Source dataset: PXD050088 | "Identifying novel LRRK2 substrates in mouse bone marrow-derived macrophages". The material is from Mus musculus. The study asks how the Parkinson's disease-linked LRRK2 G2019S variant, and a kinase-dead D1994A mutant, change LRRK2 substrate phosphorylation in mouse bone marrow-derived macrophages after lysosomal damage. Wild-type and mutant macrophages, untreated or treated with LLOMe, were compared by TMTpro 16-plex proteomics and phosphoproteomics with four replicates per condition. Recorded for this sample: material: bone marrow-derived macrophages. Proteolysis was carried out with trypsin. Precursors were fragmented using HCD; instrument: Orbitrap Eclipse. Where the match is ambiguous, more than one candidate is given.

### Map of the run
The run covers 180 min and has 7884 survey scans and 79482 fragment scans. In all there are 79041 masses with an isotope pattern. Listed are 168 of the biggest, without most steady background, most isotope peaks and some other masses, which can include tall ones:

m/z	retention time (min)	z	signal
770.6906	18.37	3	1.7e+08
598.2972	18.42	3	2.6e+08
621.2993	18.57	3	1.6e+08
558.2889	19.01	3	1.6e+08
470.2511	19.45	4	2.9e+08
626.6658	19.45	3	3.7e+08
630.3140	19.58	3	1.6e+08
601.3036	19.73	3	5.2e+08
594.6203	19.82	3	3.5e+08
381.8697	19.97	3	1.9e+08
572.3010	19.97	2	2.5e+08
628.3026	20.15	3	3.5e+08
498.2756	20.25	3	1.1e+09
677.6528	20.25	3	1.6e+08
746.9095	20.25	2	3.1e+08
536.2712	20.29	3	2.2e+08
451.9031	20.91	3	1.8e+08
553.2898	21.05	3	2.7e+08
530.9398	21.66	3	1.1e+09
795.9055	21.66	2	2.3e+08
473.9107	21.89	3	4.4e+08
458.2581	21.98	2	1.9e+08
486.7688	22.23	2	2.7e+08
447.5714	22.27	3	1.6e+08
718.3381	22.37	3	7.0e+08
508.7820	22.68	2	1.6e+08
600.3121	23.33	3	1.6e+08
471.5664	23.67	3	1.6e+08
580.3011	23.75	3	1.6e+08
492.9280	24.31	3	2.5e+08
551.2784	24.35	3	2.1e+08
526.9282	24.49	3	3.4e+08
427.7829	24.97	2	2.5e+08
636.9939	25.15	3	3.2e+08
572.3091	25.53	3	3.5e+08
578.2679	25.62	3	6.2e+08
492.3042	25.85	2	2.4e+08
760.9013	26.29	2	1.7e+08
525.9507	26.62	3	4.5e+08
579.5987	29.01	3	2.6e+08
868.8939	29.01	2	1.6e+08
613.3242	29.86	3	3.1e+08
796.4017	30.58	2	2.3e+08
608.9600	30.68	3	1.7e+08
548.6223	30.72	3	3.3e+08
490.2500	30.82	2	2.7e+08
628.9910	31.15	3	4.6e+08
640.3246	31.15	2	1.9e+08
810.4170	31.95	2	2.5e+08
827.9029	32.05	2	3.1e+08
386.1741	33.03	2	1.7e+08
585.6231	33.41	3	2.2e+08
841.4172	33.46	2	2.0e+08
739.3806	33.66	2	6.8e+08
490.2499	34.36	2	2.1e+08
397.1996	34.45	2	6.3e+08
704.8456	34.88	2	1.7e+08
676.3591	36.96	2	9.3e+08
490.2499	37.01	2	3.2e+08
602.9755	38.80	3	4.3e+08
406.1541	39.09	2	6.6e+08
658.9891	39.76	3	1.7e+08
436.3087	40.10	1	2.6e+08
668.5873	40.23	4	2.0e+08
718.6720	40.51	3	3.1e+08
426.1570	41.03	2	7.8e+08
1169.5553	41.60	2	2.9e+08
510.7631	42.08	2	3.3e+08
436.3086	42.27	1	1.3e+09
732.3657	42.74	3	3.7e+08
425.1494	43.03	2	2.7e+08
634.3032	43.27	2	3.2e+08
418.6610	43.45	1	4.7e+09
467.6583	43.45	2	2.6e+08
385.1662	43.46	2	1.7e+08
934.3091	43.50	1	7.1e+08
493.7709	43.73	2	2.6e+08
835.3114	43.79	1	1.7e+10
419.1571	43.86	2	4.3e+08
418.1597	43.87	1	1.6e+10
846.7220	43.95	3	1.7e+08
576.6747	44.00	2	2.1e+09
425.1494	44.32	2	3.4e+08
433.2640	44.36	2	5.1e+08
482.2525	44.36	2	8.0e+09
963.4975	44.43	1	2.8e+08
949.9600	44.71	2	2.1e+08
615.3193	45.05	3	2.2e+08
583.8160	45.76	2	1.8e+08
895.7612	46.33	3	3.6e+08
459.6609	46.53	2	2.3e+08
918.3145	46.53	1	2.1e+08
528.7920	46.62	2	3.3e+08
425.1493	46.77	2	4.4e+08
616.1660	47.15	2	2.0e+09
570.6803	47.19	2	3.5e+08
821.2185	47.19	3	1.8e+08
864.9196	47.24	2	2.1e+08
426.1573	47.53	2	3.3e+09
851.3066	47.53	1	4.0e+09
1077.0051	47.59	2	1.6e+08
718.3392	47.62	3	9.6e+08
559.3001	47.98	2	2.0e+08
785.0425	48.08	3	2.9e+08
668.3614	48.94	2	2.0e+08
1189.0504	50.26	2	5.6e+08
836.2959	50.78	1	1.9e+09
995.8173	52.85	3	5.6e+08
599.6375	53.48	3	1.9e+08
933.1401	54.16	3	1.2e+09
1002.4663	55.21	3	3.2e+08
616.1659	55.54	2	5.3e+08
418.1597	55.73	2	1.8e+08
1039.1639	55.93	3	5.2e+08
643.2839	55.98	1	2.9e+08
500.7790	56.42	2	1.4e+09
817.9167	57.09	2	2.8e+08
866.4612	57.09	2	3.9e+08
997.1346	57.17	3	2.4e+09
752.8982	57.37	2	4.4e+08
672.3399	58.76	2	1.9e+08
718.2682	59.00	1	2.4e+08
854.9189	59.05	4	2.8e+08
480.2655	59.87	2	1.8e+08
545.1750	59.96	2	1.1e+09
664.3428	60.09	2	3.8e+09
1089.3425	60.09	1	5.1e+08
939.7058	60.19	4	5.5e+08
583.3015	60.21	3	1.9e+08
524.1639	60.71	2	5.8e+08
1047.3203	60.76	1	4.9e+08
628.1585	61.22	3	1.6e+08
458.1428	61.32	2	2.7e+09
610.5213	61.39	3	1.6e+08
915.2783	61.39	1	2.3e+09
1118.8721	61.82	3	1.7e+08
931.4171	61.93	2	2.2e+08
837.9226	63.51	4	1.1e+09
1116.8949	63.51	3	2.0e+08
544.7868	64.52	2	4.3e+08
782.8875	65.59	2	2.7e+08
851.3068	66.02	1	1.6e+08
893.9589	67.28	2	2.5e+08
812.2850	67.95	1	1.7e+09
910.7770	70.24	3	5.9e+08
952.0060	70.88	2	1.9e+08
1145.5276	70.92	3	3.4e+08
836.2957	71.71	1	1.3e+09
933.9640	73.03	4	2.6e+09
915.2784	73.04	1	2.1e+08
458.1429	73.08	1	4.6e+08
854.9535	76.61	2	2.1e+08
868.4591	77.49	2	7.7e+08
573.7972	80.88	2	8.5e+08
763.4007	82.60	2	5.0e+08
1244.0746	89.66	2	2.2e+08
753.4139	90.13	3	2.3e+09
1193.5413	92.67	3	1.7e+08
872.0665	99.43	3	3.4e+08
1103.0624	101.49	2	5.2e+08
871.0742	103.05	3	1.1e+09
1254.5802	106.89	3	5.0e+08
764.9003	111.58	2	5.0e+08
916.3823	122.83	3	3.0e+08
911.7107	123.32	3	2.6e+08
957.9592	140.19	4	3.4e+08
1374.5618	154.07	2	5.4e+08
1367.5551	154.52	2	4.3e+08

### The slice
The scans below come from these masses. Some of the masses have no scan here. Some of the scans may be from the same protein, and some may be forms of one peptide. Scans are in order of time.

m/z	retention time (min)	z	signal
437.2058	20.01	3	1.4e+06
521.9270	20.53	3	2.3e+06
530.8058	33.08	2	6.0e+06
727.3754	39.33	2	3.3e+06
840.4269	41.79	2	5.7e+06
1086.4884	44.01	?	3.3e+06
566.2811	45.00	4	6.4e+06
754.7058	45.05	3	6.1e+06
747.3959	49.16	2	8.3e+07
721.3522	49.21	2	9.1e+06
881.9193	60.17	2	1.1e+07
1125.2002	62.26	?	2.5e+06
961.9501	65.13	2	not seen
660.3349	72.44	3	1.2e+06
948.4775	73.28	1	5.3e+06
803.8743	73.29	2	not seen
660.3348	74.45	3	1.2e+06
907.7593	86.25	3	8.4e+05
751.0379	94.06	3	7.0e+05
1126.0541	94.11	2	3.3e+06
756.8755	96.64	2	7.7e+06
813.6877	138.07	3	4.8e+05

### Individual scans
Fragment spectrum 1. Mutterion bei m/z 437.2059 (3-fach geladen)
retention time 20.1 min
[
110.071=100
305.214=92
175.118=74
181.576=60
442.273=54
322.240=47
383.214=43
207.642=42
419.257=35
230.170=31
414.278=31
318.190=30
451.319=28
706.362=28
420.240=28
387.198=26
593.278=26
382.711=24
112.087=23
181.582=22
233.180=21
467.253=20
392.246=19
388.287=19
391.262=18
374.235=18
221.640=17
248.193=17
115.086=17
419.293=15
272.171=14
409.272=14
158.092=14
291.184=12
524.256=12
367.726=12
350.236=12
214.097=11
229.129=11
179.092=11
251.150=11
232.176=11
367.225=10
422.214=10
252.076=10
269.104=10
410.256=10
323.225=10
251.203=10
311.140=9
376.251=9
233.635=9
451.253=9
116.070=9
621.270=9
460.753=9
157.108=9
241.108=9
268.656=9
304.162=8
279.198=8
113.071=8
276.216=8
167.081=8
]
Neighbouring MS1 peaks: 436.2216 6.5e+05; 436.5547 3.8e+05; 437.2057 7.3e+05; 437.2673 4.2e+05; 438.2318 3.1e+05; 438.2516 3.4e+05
Candidate peptides: unassigned

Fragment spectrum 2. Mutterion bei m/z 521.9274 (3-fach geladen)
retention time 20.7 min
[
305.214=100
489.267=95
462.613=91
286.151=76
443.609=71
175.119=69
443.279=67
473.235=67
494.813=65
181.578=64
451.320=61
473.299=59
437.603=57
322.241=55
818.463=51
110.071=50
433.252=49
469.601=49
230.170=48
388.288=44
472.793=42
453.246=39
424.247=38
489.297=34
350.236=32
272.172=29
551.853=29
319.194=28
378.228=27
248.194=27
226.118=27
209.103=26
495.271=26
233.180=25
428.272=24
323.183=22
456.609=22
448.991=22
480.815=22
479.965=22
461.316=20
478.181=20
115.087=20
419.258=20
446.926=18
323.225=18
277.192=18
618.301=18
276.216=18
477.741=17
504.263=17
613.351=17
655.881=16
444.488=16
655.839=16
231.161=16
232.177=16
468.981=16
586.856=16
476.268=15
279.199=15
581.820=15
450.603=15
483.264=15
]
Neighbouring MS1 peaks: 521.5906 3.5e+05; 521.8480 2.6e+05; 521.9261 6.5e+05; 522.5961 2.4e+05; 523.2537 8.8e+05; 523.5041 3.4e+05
Candidate peptides: no confident match

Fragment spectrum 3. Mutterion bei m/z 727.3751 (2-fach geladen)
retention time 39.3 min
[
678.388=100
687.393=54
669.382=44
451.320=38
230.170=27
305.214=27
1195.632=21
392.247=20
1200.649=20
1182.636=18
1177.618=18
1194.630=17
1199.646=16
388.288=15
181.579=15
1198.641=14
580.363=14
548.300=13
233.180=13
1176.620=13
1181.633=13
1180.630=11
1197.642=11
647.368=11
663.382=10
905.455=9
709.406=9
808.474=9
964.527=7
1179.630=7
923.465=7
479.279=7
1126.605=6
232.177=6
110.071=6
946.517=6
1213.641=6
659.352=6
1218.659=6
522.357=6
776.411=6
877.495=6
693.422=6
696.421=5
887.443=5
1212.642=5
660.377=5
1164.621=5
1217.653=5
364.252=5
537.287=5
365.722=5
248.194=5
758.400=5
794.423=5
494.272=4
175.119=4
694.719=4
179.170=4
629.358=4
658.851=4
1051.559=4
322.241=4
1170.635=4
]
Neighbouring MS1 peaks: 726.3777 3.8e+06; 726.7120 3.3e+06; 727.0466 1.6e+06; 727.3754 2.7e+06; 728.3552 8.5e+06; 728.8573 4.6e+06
Candidate peptides:
* [+304.2071]-SSS[+79.9663]VEEK[+304.2071] (fairly high, 95%)
Protein: Semaphorin-5A (Sema5a, Q62217)
Peaks accounted for: 305.21 = tag ion; 364.25 = a1+; 392.25 = b1+; 451.32 = y1+; 479.28 = b2+; 548.30 = b3-H3PO4+; 580.36 = y2+; 647.37 = b4-H3PO4+; 678.39 = p-H3PO4++; 709.41 = y3+; 776.41 = b5-H3PO4+; 808.47 = y4+; 877.50 = y5-H3PO4+; 905.46 = b6-H3PO4+; 964.53 = y6-H3PO4+

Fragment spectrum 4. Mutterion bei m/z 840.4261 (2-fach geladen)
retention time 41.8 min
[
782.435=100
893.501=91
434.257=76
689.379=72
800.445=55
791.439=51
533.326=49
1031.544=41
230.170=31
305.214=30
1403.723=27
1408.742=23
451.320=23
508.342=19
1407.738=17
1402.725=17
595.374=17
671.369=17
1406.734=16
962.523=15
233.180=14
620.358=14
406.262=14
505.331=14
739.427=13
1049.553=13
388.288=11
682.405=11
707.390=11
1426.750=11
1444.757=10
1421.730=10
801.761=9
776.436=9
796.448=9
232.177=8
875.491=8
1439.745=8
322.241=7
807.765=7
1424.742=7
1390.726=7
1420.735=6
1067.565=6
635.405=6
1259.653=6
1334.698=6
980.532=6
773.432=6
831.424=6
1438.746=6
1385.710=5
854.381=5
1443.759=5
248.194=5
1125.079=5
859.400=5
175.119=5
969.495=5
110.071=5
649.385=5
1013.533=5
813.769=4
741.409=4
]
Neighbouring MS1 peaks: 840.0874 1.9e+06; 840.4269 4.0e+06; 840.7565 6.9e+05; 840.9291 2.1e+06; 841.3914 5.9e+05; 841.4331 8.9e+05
Candidate peptides:
* [+304.2071]-EVSS[+79.9663]PGGSSGK[+304.2071] (high, 98%)
Protein: 5'-AMP-activated protein kinase subunit gamma-2 (Prkag2, Q91WG5)
Peaks accounted for: 305.21 = tag ion; 406.26 = a1+; 434.26 = b1+; 451.32 = y1+; 505.33 = a2+; 508.34 = y2+; 533.33 = b2+; 595.37 = y3+; 620.36 = b3+; 682.41 = y4+; 689.38 = b4-H3PO4+; 739.43 = y5+; 791.44 = p-H3PO4++; 796.45 = y6+; 831.42 = p-H2O++; 875.49 = y7-H2O+; 893.50 = y7+; 962.52 = y8-H3PO4+; 1049.55 = y9-H3PO4+

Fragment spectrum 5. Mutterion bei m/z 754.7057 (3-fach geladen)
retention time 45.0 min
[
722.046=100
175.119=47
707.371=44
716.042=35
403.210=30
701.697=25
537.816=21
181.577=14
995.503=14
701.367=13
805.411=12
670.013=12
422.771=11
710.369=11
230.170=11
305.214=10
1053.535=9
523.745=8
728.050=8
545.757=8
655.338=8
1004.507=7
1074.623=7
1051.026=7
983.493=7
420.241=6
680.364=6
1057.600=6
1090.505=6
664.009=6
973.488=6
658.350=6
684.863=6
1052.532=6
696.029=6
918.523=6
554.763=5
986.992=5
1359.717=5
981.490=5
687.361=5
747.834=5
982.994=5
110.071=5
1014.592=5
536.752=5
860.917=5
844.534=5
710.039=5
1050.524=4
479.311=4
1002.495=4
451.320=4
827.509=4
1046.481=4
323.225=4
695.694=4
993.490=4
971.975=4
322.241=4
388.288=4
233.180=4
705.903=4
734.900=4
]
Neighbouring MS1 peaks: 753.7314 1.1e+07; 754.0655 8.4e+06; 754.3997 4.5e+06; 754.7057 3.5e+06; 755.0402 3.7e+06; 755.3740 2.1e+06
Candidate peptides:
* [+304.2071]-DRGGDTS[+79.9663]DTESSIIIRR (low, 45%)
* [+304.2071]-DRGGDT[+79.9663]SDTESSIIIRR (low, 40%)
Too few site-determining ions to place the modification firmly.
Protein: Nuclear autoantigen Sp-100 (Sp100, O35892)
Peaks accounted for (top candidate): 175.12 = y1+; 305.21 = tag ion; 403.21 = b5++; 420.24 = b1+; 422.77 = y7++; 537.82 = y9++; 545.76 = b8-H3PO4++; 680.36 = y12-H3PO4++; 722.05 = p-H3PO4+++; 747.83 = b12-H3PO4++; 805.41 = b5+; 827.51 = y7-NH3+; 844.53 = y7+; 860.92 = b14-H3PO4++; 995.50 = b16-H3PO4++; 1057.60 = y9-NH3+; 1074.62 = y9+; 1090.51 = b8-H3PO4+; 1359.72 = y12-H3PO4+

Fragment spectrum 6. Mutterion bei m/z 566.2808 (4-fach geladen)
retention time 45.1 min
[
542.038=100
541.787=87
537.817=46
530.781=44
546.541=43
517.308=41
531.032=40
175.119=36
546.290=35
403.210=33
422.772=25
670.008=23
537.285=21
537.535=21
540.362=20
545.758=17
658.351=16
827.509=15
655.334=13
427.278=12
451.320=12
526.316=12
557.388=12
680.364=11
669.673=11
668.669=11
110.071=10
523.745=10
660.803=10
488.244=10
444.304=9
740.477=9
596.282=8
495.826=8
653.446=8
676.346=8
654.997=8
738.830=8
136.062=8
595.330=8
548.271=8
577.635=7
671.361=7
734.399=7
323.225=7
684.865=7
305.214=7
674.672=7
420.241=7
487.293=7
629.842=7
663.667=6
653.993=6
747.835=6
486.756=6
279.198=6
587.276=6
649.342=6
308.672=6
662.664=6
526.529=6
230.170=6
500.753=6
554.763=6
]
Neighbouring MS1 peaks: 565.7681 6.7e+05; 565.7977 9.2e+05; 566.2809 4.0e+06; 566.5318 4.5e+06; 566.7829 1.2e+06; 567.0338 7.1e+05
Candidate peptides:
* [+304.2071]-DRGGDTS[+79.9663]DTESSIIIRR (fairly high, 85%)
* [+304.2071]-DRGGDT[+79.9663]SDTESSIIIRR (very low, 10%)
Too few site-determining ions to place the modification firmly.
Protein: Nuclear autoantigen Sp-100 (Sp100, O35892)
Peaks accounted for (top candidate): 175.12 = y1+; 279.20 = y4++; 305.21 = tag ion; 308.67 = b3-NH3++; 403.21 = b5++; 420.24 = b1+; 422.77 = y7++; 427.28 = y3-NH3+; 444.30 = y3+; 487.29 = y8++; 488.24 = b7-H3PO4++; 537.82 = y9++; 540.36 = y4-NH3+; 541.79 = p-H3PO4++++; 542.04 = p-H3PO4++++ isotope; 545.76 = b8-H3PO4++; 557.39 = y4+; 595.33 = y10++; 596.28 = b9-H3PO4++; 629.84 = y11-H3PO4++; 653.45 = y5-NH3+; 660.80 = b10-H3PO4++; 680.36 = y12-H3PO4++; 740.48 = y6-NH3+; 747.84 = b12-H3PO4++; 827.51 = y7-NH3+

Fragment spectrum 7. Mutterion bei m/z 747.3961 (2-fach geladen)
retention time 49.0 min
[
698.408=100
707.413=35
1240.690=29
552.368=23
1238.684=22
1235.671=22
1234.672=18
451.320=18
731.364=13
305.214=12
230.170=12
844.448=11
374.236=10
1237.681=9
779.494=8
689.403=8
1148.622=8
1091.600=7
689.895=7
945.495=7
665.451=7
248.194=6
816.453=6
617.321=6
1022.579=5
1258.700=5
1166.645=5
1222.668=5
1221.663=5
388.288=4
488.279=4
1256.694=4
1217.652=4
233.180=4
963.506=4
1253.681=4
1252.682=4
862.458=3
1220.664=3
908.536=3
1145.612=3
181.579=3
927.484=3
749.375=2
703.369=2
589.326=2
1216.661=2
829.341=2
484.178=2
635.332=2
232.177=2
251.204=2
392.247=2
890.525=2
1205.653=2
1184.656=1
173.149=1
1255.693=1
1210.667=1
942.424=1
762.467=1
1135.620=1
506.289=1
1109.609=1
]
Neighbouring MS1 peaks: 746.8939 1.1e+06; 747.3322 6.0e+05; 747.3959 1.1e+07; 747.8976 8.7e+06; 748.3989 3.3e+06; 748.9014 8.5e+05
Candidate peptides:
* [+304.2071]-S[+79.9663]NENITK[+304.2071] (high, 99%)
Protein: Interferon-induced very large GTPase 1 (Gvin1, Q80SU7)
Peaks accounted for: 305.21 = tag ion; 451.32 = y1+; 488.28 = b2-H3PO4+; 552.37 = y2+; 617.32 = b3-H3PO4+; 665.45 = y3+; 698.41 = p-H3PO4++; 731.36 = b4-H3PO4+; 762.47 = y4-NH3+; 779.49 = y4+; 829.34 = b4+; 844.45 = b5-H3PO4+; 890.53 = y5-H2O+; 908.54 = y5+; 942.42 = b5+; 945.50 = b6-H3PO4+; 1022.58 = y6+

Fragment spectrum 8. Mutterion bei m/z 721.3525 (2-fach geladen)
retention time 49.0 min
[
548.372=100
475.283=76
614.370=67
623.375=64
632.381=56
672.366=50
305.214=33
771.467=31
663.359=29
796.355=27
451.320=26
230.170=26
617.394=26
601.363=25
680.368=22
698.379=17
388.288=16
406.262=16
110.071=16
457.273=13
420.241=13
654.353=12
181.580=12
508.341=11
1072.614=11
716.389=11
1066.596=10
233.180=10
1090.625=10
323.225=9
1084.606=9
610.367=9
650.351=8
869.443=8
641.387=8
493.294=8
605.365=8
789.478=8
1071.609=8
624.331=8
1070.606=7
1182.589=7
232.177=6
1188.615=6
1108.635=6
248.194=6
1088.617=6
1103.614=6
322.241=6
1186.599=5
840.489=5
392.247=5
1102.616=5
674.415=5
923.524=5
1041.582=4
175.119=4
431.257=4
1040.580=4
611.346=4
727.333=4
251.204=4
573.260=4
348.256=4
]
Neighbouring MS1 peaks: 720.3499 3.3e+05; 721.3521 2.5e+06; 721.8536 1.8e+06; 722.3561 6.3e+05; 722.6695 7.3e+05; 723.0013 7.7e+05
Candidate peptides:
* [+304.2071]-TS[+79.9663]PGS[+79.9663]PK[+304.2071] (high, 99%)
Protein: 5'-AMP-activated protein kinase subunit gamma-2 (Prkag2, Q91WG5)
Peaks accounted for: 305.21 = tag ion; 406.26 = b1+; 451.32 = y1+; 475.28 = b2-H3PO4+; 548.37 = y2+; 573.26 = b2+; 617.39 = y3-H3PO4+; 672.37 = p-H3PO4++; 674.42 = y4-H3PO4+; 727.33 = b4+; 771.47 = y5-H3PO4+; 796.36 = b5-H3PO4+; 869.44 = y5+

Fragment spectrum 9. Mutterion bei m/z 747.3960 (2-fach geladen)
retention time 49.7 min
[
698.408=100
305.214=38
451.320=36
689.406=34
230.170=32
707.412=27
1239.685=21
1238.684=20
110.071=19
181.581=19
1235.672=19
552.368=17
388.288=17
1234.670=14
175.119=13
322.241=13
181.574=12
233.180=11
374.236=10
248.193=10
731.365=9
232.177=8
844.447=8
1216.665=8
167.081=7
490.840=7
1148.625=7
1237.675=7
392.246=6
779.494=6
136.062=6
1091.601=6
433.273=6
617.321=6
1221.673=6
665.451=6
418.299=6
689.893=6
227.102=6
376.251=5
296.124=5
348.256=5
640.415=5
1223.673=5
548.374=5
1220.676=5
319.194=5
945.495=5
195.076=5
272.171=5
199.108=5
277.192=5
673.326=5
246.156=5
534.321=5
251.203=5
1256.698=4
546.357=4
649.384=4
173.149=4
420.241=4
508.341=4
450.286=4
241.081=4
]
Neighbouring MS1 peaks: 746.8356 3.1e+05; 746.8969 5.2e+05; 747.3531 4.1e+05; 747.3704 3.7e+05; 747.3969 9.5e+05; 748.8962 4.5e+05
The same precursor as scan 7. The peaks in common include that scan's y1+, y2+, y3+ and y4+.
Candidate peptides:
* [+304.2071]-S[+79.9663]NENITK[+304.2071] (high, 98%)
Protein: Interferon-induced very large GTPase 1 (Gvin1, Q80SU7)
Peaks accounted for: 305.21 = tag ion; 451.32 = y1+; 552.37 = y2+; 617.32 = b3-H3PO4+; 665.45 = y3+; 698.41 = p-H3PO4++; 731.37 = b4-H3PO4+; 779.49 = y4+; 844.45 = b5-H3PO4+; 945.50 = b6-H3PO4+

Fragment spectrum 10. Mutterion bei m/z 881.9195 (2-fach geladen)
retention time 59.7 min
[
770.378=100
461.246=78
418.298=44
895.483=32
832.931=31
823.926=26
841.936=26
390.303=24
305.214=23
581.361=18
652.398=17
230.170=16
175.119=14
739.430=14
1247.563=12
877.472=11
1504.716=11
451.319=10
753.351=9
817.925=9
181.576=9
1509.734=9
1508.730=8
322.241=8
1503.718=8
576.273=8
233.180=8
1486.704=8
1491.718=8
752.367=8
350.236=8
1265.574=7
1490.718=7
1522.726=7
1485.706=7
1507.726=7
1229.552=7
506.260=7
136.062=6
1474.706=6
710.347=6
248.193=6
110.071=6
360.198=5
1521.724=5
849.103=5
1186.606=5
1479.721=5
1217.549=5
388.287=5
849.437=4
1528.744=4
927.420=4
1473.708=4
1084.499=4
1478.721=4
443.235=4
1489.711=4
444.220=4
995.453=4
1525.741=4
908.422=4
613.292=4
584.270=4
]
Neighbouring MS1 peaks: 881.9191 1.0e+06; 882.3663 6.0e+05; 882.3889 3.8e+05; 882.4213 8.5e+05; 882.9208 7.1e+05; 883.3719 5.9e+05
Candidate peptides:
* [+304.2071]-IYASSS[+79.9663]PPDTGQR (fairly high, 90%)
* [+304.2071]-IYASS[+79.9663]SPPDTGQR (very low, 10%)
Too few site-determining ions to place the modification firmly.
Protein: 5'-AMP-activated protein kinase subunit gamma-2 (Prkag2, Q91WG5)
Peaks accounted for (top candidate): 175.12 = y1+; 305.21 = tag ion; 360.20 = y3+; 390.30 = a1+; 418.30 = b1+; 443.24 = y4-H2O+; 444.22 = y4-NH3+; 461.25 = y4+; 576.27 = y5+; 581.36 = b2+; 652.40 = b3+; 739.43 = b4+; 752.37 = y7-H2O+; 753.35 = y7-NH3+; 770.38 = y7+; 832.93 = p-H3PO4++; 895.48 = b6-H3PO4+; 1084.50 = y11-H3PO4+; 1247.56 = y12-H3PO4+

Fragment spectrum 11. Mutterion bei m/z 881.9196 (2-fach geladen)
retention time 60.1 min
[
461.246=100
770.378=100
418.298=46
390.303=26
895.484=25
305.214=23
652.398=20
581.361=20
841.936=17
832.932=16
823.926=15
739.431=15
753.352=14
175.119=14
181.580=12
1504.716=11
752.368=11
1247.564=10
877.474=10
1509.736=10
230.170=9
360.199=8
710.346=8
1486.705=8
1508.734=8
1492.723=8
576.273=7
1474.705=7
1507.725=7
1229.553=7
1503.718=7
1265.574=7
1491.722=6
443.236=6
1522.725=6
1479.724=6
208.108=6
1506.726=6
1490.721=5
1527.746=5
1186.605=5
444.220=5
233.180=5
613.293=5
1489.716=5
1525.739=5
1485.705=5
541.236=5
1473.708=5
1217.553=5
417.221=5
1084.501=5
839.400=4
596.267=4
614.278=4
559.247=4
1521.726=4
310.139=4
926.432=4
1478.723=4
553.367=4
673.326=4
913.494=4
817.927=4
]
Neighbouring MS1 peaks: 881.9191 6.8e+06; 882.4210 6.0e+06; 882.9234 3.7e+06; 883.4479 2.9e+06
The same precursor as scan 10 and at about the same time. Shared peaks include scan 10's b2+, b3+, b4+, y1+, y3+, y4+, y5+ and y7+.
Candidate peptides:
* [+304.2071]-IYASSS[+79.9663]PPDTGQR (fairly high, 95%)
Protein: 5'-AMP-activated protein kinase subunit gamma-2 (Prkag2, Q91WG5)
Peaks accounted for: 175.12 = y1+; 305.21 = tag ion; 310.14 = internal-PPD; 360.20 = y3+; 390.30 = a1+; 418.30 = b1+; 443.24 = y4-H2O+; 444.22 = y4-NH3+; 461.25 = y4+; 553.37 = a2+; 559.25 = y5-NH3+; 576.27 = y5+; 581.36 = b2+; 596.27 = internal-PPDTGQ; 652.40 = b3+; 673.33 = y6+; 739.43 = b4+; 752.37 = y7-H2O+; 753.35 = y7-NH3+; 770.38 = y7+; 832.93 = p-H3PO4++; 839.40 = y8-H3PO4+; 895.48 = b6-H3PO4+; 926.43 = y9-H3PO4+; 1084.50 = y11-H3PO4+; 1247.56 = y12-H3PO4+

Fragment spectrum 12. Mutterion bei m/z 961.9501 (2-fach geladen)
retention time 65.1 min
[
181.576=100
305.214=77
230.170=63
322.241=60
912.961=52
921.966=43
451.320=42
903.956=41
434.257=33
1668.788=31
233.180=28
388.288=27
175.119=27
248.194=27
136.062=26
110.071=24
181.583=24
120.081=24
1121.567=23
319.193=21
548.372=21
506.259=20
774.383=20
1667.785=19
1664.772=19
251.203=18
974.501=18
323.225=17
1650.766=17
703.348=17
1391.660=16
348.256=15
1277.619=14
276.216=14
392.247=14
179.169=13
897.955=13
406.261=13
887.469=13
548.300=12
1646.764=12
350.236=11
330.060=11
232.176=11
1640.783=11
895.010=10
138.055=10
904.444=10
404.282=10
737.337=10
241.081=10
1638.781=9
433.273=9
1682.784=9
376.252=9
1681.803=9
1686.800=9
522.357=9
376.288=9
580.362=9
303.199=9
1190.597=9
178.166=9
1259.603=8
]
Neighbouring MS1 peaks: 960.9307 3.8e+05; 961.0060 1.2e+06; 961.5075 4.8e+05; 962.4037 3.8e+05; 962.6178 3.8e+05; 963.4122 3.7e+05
Candidate peptides:
* [+304.2071]-ENSS[+79.9663]FSLAGNQQTR (medium, 80%)
* [+304.2071]-ENS[+79.9663]SFSLAGNQQTR (very low, 20%)
Too few site-determining ions to place the modification firmly.
Protein: Nuclear autoantigen Sp-100 (Sp100, O35892)
Peaks accounted for (top candidate): 120.08 = Imm-F; 175.12 = y1+; 305.21 = tag ion; 406.26 = a1+; 434.26 = b1+; 548.30 = b2+; 703.35 = y6+; 774.38 = y7+; 887.47 = y8+; 912.96 = p-H3PO4++; 974.50 = y9+; 1121.57 = y10+; 1190.60 = y11-H3PO4+; 1277.62 = y12-H3PO4+; 1391.66 = y13-H3PO4+

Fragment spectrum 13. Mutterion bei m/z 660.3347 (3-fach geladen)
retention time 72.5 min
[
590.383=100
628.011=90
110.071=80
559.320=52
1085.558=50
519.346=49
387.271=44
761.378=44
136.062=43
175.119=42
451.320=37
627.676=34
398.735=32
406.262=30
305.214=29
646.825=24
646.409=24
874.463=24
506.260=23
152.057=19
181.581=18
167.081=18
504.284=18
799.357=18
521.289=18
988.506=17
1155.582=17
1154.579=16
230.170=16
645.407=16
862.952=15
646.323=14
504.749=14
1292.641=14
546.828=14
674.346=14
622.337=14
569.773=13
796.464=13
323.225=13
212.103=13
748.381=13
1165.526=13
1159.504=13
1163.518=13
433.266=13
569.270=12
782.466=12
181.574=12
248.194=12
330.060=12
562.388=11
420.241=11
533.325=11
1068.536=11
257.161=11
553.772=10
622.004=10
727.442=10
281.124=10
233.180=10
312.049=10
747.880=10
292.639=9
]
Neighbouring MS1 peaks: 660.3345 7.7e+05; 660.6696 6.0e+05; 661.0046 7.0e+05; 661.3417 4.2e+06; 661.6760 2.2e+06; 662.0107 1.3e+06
Candidate peptides:
* [+304.2071]-TLAHS[+79.9663]PNLSDGDLVR (high, 99%)
Protein: Interferon-induced very large GTPase 1 (Gvin1, Q80SU7)
Peaks accounted for: 110.07 = Imm-H; 175.12 = y1+; 212.10 = internal-PN; 257.16 = y2-NH3+; 305.21 = tag ion; 387.27 = y3+; 398.74 = b5-H3PO4++; 406.26 = b1+; 504.28 = b7-H3PO4++; 519.35 = b2+; 559.32 = y5+; 562.39 = a3+; 590.38 = b3+; 627.68 = p-H3PO4+++; 646.32 = y12-H3PO4++; 674.35 = y6+; 727.44 = b4+; 747.88 = b12-H3PO4++; 748.38 = b12-H3PO4++ isotope; 761.38 = y7+; 796.46 = b5-H3PO4+; 874.46 = y8+; 988.51 = y9+; 1068.54 = y10-NH3+; 1085.56 = y10+; 1154.58 = y11-H3PO4+; 1155.58 = y11-H3PO4+ isotope

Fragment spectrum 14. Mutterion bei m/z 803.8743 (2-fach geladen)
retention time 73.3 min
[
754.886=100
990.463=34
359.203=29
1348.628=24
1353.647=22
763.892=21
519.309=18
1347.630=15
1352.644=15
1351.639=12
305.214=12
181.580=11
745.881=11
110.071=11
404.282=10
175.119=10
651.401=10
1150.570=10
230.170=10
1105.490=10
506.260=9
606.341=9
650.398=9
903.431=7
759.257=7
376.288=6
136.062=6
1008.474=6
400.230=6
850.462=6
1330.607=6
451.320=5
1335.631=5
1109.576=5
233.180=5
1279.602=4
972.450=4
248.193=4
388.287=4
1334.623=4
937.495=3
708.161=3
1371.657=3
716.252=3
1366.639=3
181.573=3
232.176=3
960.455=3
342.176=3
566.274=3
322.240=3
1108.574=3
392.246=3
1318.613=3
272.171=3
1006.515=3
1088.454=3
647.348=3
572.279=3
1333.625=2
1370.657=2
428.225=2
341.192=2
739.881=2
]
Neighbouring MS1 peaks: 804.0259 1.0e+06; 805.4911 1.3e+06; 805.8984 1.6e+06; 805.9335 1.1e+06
Candidate peptides:
* [+304.2071]-VDSPFSSGS[+79.9663]PSR (fairly high, 95%)
Protein: 5'-AMP-activated protein kinase subunit gamma-2 (Prkag2, Q91WG5)
Peaks accounted for: 175.12 = y1+; 305.21 = tag ion; 341.19 = y3-H2O+; 342.18 = y3-NH3+; 359.20 = y3+; 376.29 = a1+; 404.28 = b1+; 428.23 = y4-H3PO4+; 519.31 = b2+; 572.28 = y6-H3PO4+; 606.34 = b3+; 754.89 = p-H3PO4++; 850.46 = b5+; 903.43 = y9-H3PO4+; 937.50 = b6+; 990.46 = y10-H3PO4+; 1006.52 = b7-H2O+; 1105.49 = y11-H3PO4+; 1150.57 = b9-H3PO4+

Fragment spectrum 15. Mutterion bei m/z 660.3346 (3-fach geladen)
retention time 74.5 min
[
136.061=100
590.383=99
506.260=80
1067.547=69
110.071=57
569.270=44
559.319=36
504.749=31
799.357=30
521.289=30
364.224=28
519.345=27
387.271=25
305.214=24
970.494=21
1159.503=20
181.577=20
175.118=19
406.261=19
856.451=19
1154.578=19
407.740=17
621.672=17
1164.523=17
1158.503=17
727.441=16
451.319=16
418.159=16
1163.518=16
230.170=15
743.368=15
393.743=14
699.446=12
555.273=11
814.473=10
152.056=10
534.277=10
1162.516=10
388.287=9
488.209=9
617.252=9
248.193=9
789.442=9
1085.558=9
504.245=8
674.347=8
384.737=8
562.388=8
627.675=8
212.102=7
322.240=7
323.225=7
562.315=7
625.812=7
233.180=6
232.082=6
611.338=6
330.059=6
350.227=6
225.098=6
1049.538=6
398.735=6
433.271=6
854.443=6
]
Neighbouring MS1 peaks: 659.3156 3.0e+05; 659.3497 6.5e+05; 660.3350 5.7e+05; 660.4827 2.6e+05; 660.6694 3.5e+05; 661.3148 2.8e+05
The same precursor as scan 13, but 2 min later. A modification may sit on another residue here, which would move the fragments between the two sites. The peaks in common include scan 13's b1+, b2+, b3+, b4+, y1+, y3+, y5+ and y6+.
Candidate peptides:
* [+304.2071]-TLAHSPNLS[+79.9663]DGDLVR (high, 99%)
Protein: Interferon-induced very large GTPase 1 (Gvin1, Q80SU7)
Peaks accounted for: 110.07 = Imm-H; 175.12 = y1+; 212.10 = internal-PN; 225.10 = internal-HS; 305.21 = tag ion; 364.22 = b4++; 387.27 = y3+; 398.74 = b5-H2O++; 406.26 = b1+; 407.74 = b5++; 519.35 = b2+; 534.28 = y10-H3PO4++; 559.32 = y5+; 562.39 = a3+; 590.38 = b3+; 627.68 = p-H3PO4+++; 674.35 = y6+; 699.45 = a4+; 727.44 = b4+; 743.37 = y7-H3PO4+; 814.47 = b5+; 856.45 = y8-H3PO4+; 970.49 = y9-H3PO4+; 1067.55 = y10-H3PO4+; 1154.58 = y11-H3PO4+

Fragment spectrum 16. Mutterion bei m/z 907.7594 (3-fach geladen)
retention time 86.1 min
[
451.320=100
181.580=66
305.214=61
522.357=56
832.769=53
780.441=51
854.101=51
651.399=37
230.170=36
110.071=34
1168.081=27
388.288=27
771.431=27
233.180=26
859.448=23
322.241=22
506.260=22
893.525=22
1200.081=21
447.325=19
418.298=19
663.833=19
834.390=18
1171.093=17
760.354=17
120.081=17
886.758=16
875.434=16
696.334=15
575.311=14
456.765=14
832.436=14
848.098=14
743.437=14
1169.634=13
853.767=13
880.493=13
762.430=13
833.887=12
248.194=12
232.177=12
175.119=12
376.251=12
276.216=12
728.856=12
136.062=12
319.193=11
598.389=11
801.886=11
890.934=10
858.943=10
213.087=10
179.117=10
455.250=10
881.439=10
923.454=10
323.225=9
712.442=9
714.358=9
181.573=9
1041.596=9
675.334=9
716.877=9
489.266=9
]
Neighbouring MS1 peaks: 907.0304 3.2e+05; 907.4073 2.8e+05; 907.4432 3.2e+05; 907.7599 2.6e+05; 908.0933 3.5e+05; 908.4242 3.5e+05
Candidate peptides:
* [+304.2071]-M[+15.9949]IREGSM[+15.9949]S[+79.9663]EDEFIEEAK[+304.2071] (low, 55%)
* [+304.2071]-M[+15.9949]IREGS[+79.9663]M[+15.9949]SEDEFIEEAK[+304.2071] (very low, 35%)
Too few site-determining ions to place the modification firmly.
Protein: Tyrosine-protein kinase BTK (Btk, P35991)
Peaks accounted for (top candidate): 120.08 = Imm-F; 305.21 = tag ion; 451.32 = y1+; 522.36 = y2+; 651.40 = y3+; 762.43 = y4-H2O+; 780.44 = y4+; 893.53 = y5+; 1169.63 = y7+

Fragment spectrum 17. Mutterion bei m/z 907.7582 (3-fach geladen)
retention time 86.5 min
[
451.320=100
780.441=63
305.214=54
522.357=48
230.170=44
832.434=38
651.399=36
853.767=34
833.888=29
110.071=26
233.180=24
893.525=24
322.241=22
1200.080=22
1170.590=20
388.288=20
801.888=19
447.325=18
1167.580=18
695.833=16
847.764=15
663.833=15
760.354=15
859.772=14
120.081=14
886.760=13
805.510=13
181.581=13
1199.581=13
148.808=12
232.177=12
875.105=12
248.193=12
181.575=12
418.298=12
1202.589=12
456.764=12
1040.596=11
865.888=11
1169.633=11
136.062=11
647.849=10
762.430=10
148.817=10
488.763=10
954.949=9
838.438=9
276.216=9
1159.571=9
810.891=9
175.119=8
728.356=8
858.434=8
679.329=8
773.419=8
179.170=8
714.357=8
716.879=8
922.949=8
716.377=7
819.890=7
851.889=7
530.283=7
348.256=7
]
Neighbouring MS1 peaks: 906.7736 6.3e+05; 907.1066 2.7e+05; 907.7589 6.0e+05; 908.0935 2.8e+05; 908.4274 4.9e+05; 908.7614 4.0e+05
Candidate peptides:
* [+304.2071]-M[+15.9949]IREGS[+79.9663]M[+15.9949]SEDEFIEEAK[+304.2071] (fairly high, 90%)
* [+304.2071]-M[+15.9949]IREGSM[+15.9949]S[+79.9663]EDEFIEEAK[+304.2071] (very low, 10%)
Too few site-determining ions to place the modification firmly.
Protein: Tyrosine-protein kinase BTK (Btk, P35991)
Peaks accounted for (top candidate): 120.08 = Imm-F; 305.21 = tag ion; 451.32 = y1+; 488.76 = b6-H3PO4++; 522.36 = y2+; 651.40 = y3+; 762.43 = y4-H2O+; 780.44 = y4+; 865.89 = b12-H3PO4++; 875.11 = p-H3PO4+++; 893.53 = y5+; 1040.60 = y6+; 1169.63 = y7+

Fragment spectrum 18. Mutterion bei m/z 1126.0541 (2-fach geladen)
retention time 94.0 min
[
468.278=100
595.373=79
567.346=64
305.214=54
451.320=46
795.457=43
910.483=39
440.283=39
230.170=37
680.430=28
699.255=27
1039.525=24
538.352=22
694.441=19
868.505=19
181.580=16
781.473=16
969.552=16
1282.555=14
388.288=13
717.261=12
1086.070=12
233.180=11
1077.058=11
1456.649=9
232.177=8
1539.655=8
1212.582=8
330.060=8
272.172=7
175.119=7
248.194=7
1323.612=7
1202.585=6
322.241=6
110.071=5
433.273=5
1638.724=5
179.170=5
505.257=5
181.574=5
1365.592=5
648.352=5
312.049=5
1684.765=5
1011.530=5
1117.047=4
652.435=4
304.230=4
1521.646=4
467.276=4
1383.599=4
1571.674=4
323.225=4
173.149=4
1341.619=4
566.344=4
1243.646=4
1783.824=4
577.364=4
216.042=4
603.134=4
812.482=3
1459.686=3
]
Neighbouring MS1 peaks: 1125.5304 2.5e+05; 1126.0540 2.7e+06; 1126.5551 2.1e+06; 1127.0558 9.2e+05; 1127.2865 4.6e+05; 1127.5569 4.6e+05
Candidate peptides:
* [+304.2071]-YVLDDEY[+79.9663]TSSVGSK[+304.2071] (high, 99%)
Protein: Tyrosine-protein kinase BTK (Btk, P35991)
Peaks accounted for: 216.04 = Imm-Y(ph); 305.21 = tag ion; 440.28 = a1+; 451.32 = y1+; 468.28 = b1+; 538.35 = y2+; 567.35 = b2+; 577.36 = y3-H2O+; 595.37 = y3+; 603.13 = internal-DDEY[+79.9663]; 652.44 = a3+; 680.43 = b3+; 694.44 = y4+; 781.47 = y5+; 795.46 = b4+; 868.51 = y6+; 910.48 = b5+; 969.55 = y7+; 1011.53 = a6+; 1039.53 = b6+; 1077.06 = p-H3PO4++; 1117.05 = p-H2O++; 1212.58 = y8+; 1282.56 = b7+; 1323.61 = y9-H2O+; 1341.62 = y9+; 1365.59 = b8-H2O+; 1383.60 = b8+; 1456.65 = y10+; 1539.66 = b10-H2O+; 1571.67 = y11+; 1638.72 = b11-H2O+; 1684.77 = y12+; 1783.82 = y13+

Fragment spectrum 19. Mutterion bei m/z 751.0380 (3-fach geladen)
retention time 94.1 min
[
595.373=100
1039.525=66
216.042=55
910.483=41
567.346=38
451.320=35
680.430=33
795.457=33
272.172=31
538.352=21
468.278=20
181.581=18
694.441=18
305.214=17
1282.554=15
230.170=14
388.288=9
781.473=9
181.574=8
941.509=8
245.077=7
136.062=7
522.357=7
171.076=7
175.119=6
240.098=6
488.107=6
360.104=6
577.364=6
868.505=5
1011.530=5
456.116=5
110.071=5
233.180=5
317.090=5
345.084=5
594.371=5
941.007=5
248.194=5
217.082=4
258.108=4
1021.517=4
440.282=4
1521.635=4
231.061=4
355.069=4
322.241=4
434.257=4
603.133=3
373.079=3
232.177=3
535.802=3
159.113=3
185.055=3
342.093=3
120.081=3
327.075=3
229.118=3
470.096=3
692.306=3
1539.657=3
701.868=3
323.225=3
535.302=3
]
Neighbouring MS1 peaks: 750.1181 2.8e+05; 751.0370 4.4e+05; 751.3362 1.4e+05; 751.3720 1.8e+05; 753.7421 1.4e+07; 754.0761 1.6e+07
The same neutral mass as scan 18, at another charge and at about the same time. Shared peaks include that scan's b6+, b7+, y1+, y2+, y3+, y4+, y5+ and y6+.
Candidate peptides:
* [+304.2071]-YVLDDEY[+79.9663]TSSVGSK[+304.2071] (fairly high, 95%)
Protein: Tyrosine-protein kinase BTK (Btk, P35991)
Peaks accounted for: 216.04 = Imm-Y(ph); 217.08 = internal-DE-CO; 229.12 = internal-LD; 231.06 = internal-DD; 245.08 = internal-DE; 305.21 = tag ion; 317.09 = internal-Y[+79.9663]T-CO; 327.08 = internal-Y[+79.9663]T-H2O; 342.09 = internal-DDE-H2O; 345.08 = internal-Y[+79.9663]T; 355.07 = internal-EY[+79.9663]-H2O; 360.10 = internal-DDE; 373.08 = internal-EY[+79.9663]; 440.28 = a1+; 451.32 = y1+; 468.28 = b1+; 470.10 = internal-DEY[+79.9663]-H2O; 488.11 = internal-DEY[+79.9663]; 538.35 = y2+; 567.35 = b2+; 577.36 = y3-H2O+; 595.37 = y3+; 603.13 = internal-DDEY[+79.9663]; 680.43 = b3+; 694.44 = y4+; 781.47 = y5+; 795.46 = b4+; 868.51 = y6+; 910.48 = b5+; 1011.53 = a6+; 1021.52 = b6-H2O+; 1039.53 = b6+; 1282.55 = b7+; 1539.66 = b10-H2O+

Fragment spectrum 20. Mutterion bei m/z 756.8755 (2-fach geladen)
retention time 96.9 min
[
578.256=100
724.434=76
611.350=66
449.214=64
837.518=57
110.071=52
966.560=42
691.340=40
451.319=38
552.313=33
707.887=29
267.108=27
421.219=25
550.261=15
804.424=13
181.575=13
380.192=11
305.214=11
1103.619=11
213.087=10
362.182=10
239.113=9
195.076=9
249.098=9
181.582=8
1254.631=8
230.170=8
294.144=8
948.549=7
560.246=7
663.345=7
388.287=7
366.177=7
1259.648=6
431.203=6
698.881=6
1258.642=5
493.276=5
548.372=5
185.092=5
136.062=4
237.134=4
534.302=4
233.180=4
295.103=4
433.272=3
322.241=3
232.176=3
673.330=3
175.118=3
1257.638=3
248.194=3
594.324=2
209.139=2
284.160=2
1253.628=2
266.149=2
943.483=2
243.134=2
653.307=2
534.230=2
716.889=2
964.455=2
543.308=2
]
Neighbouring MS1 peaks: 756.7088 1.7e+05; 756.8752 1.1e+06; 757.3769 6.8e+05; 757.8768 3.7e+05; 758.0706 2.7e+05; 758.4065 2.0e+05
Candidate peptides:
* [+42.0106]-S[+79.9663]TVHEILC[+57.0215]K[+304.2071] (fairly high, 85%)
* [+42.0106]-ST[+79.9663]VHEILC[+57.0215]K[+304.2071] (very low, 15%)
Too few site-determining ions to place the modification firmly.
Protein: Annexin A2 (Anxa2, P07356)
Peaks accounted for (top candidate): 110.07 = Imm-H; 209.14 = internal-VH-CO; 213.09 = b2-H3PO4+; 237.13 = internal-VH; 239.11 = internal-HE-CO; 243.13 = internal-EI; 249.10 = internal-HE-H2O; 267.11 = internal-HE; 305.21 = tag ion; 362.18 = internal-HEI-H2O; 366.18 = internal-VHE; 380.19 = internal-HEI; 449.21 = b4-H3PO4+; 451.32 = y1+; 493.28 = internal-HEIL; 543.31 = y6-H2O++; 552.31 = y6++; 578.26 = b5-H3PO4+; 594.32 = y2-NH3+; 611.35 = y2+; 691.34 = b6-H3PO4+; 707.89 = p-H3PO4++; 724.43 = y3+; 804.42 = b7-H3PO4+; 837.52 = y4+; 948.55 = y5-H2O+; 964.46 = b8-H3PO4+; 966.56 = y5+; 1103.62 = y6+

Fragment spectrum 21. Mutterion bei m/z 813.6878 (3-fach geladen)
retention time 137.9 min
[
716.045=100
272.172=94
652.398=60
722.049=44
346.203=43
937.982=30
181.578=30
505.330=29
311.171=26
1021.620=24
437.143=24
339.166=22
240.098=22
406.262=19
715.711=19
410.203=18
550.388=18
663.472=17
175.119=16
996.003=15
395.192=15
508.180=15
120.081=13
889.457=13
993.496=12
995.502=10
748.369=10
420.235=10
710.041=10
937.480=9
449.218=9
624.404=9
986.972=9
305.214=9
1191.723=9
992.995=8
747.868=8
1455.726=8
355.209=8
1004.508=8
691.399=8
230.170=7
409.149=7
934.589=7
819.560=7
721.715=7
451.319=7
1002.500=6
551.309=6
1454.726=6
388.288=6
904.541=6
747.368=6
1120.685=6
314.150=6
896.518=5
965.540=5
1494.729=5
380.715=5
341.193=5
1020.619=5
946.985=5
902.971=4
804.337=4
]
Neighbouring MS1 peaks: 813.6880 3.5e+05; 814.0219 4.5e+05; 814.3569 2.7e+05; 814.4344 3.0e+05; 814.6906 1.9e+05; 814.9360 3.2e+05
Candidate peptides:
* [+304.2071]-TVFPFS[+79.9663]YQES[+79.9663]PPRS[+79.9663]PR (low, 50%)
* [+304.2071]-TVFPFSY[+79.9663]QES[+79.9663]PPRS[+79.9663]PR (low, 40%)
Too few site-determining ions to place the modification firmly.
Protein: 5'-AMP-activated protein kinase subunit gamma-2 (Prkag2, Q91WG5)
Peaks accounted for (top candidate): 120.08 = Imm-F; 175.12 = y1+; 272.17 = y2+; 305.21 = tag ion; 341.19 = y3-H3PO4+; 346.20 = y6-H3PO4++; 395.19 = y6++; 406.26 = b1+; 505.33 = b2+; 624.40 = a3+; 652.40 = b3+; 691.40 = y6-H3PO4+; 896.52 = b5+; 965.54 = b6-H3PO4+

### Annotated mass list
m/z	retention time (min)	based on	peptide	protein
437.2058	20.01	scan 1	not assigned	-
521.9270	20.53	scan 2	not assigned	-
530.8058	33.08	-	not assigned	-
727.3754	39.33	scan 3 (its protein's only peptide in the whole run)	[+304.2071]-SSS[+79.9663]VEEK[+304.2071]	Sema5a (rests on one peptide)
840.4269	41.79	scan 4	[+304.2071]-EVSS[+79.9663]PGGSSGK[+304.2071]	Prkag2
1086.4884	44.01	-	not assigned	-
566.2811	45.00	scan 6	[+304.2071]-DRGGDTS[+79.9663]DTESSIIIRR (site uncertain)	Sp100
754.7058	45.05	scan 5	[+304.2071]-DRGGDTS[+79.9663]DTESSIIIRR (site uncertain)	Sp100
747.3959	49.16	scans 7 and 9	[+304.2071]-S[+79.9663]NENITK[+304.2071]	Gvin1
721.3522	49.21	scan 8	[+304.2071]-TS[+79.9663]PGS[+79.9663]PK[+304.2071]	Prkag2
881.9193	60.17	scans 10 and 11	[+304.2071]-IYASSS[+79.9663]PPDTGQR	Prkag2
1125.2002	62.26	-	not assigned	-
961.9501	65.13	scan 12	[+304.2071]-ENSS[+79.9663]FSLAGNQQTR (site uncertain)	Sp100
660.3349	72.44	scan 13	[+304.2071]-TLAHS[+79.9663]PNLSDGDLVR	Gvin1
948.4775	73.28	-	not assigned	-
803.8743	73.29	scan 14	[+304.2071]-VDSPFSSGS[+79.9663]PSR	Prkag2
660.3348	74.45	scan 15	[+304.2071]-TLAHSPNLS[+79.9663]DGDLVR	Gvin1
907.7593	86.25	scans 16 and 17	[+304.2071]-M[+15.9949]IREGS[+79.9663]M[+15.9949]SEDEFIEEAK[+304.2071] (site uncertain)	Btk
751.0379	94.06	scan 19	[+304.2071]-YVLDDEY[+79.9663]TSSVGSK[+304.2071]	Btk
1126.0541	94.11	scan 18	[+304.2071]-YVLDDEY[+79.9663]TSSVGSK[+304.2071]	Btk
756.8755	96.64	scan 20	[+42.0106]-S[+79.9663]TVHEILC[+57.0215]K[+304.2071] (site uncertain)	Anxa2
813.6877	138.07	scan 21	[+304.2071]-TVFPFS[+79.9663]YQES[+79.9663]PPRS[+79.9663]PR (site uncertain)	Prkag2

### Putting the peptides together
- Scans 4, 8, 10, 11, 14 and 21: 5 peptides of 5'-AMP-activated protein kinase subunit gamma-2 (Prkag2, Q91WG5). These scans cover residues 13-23, 63-74, 97-119 and 191-203 of its 566 residues.
- Scans 5, 6 and 12: 2 peptides of Nuclear autoantigen Sp-100 (Sp100, O35892). These scans cover residues 245-258 and 308-324 of its 482 residues.
- Scans 7, 9, 13 and 15: 2 peptides of Interferon-induced very large GTPase 1 (Gvin1, Q80SU7). These scans cover residues 169-183 and 851-857 of its 2427 residues.
- Scans 16, 17, 18 and 19: 2 peptides of Tyrosine-protein kinase BTK (Btk, P35991). These scans cover residues 431-447 and 545-558 of its 659 residues.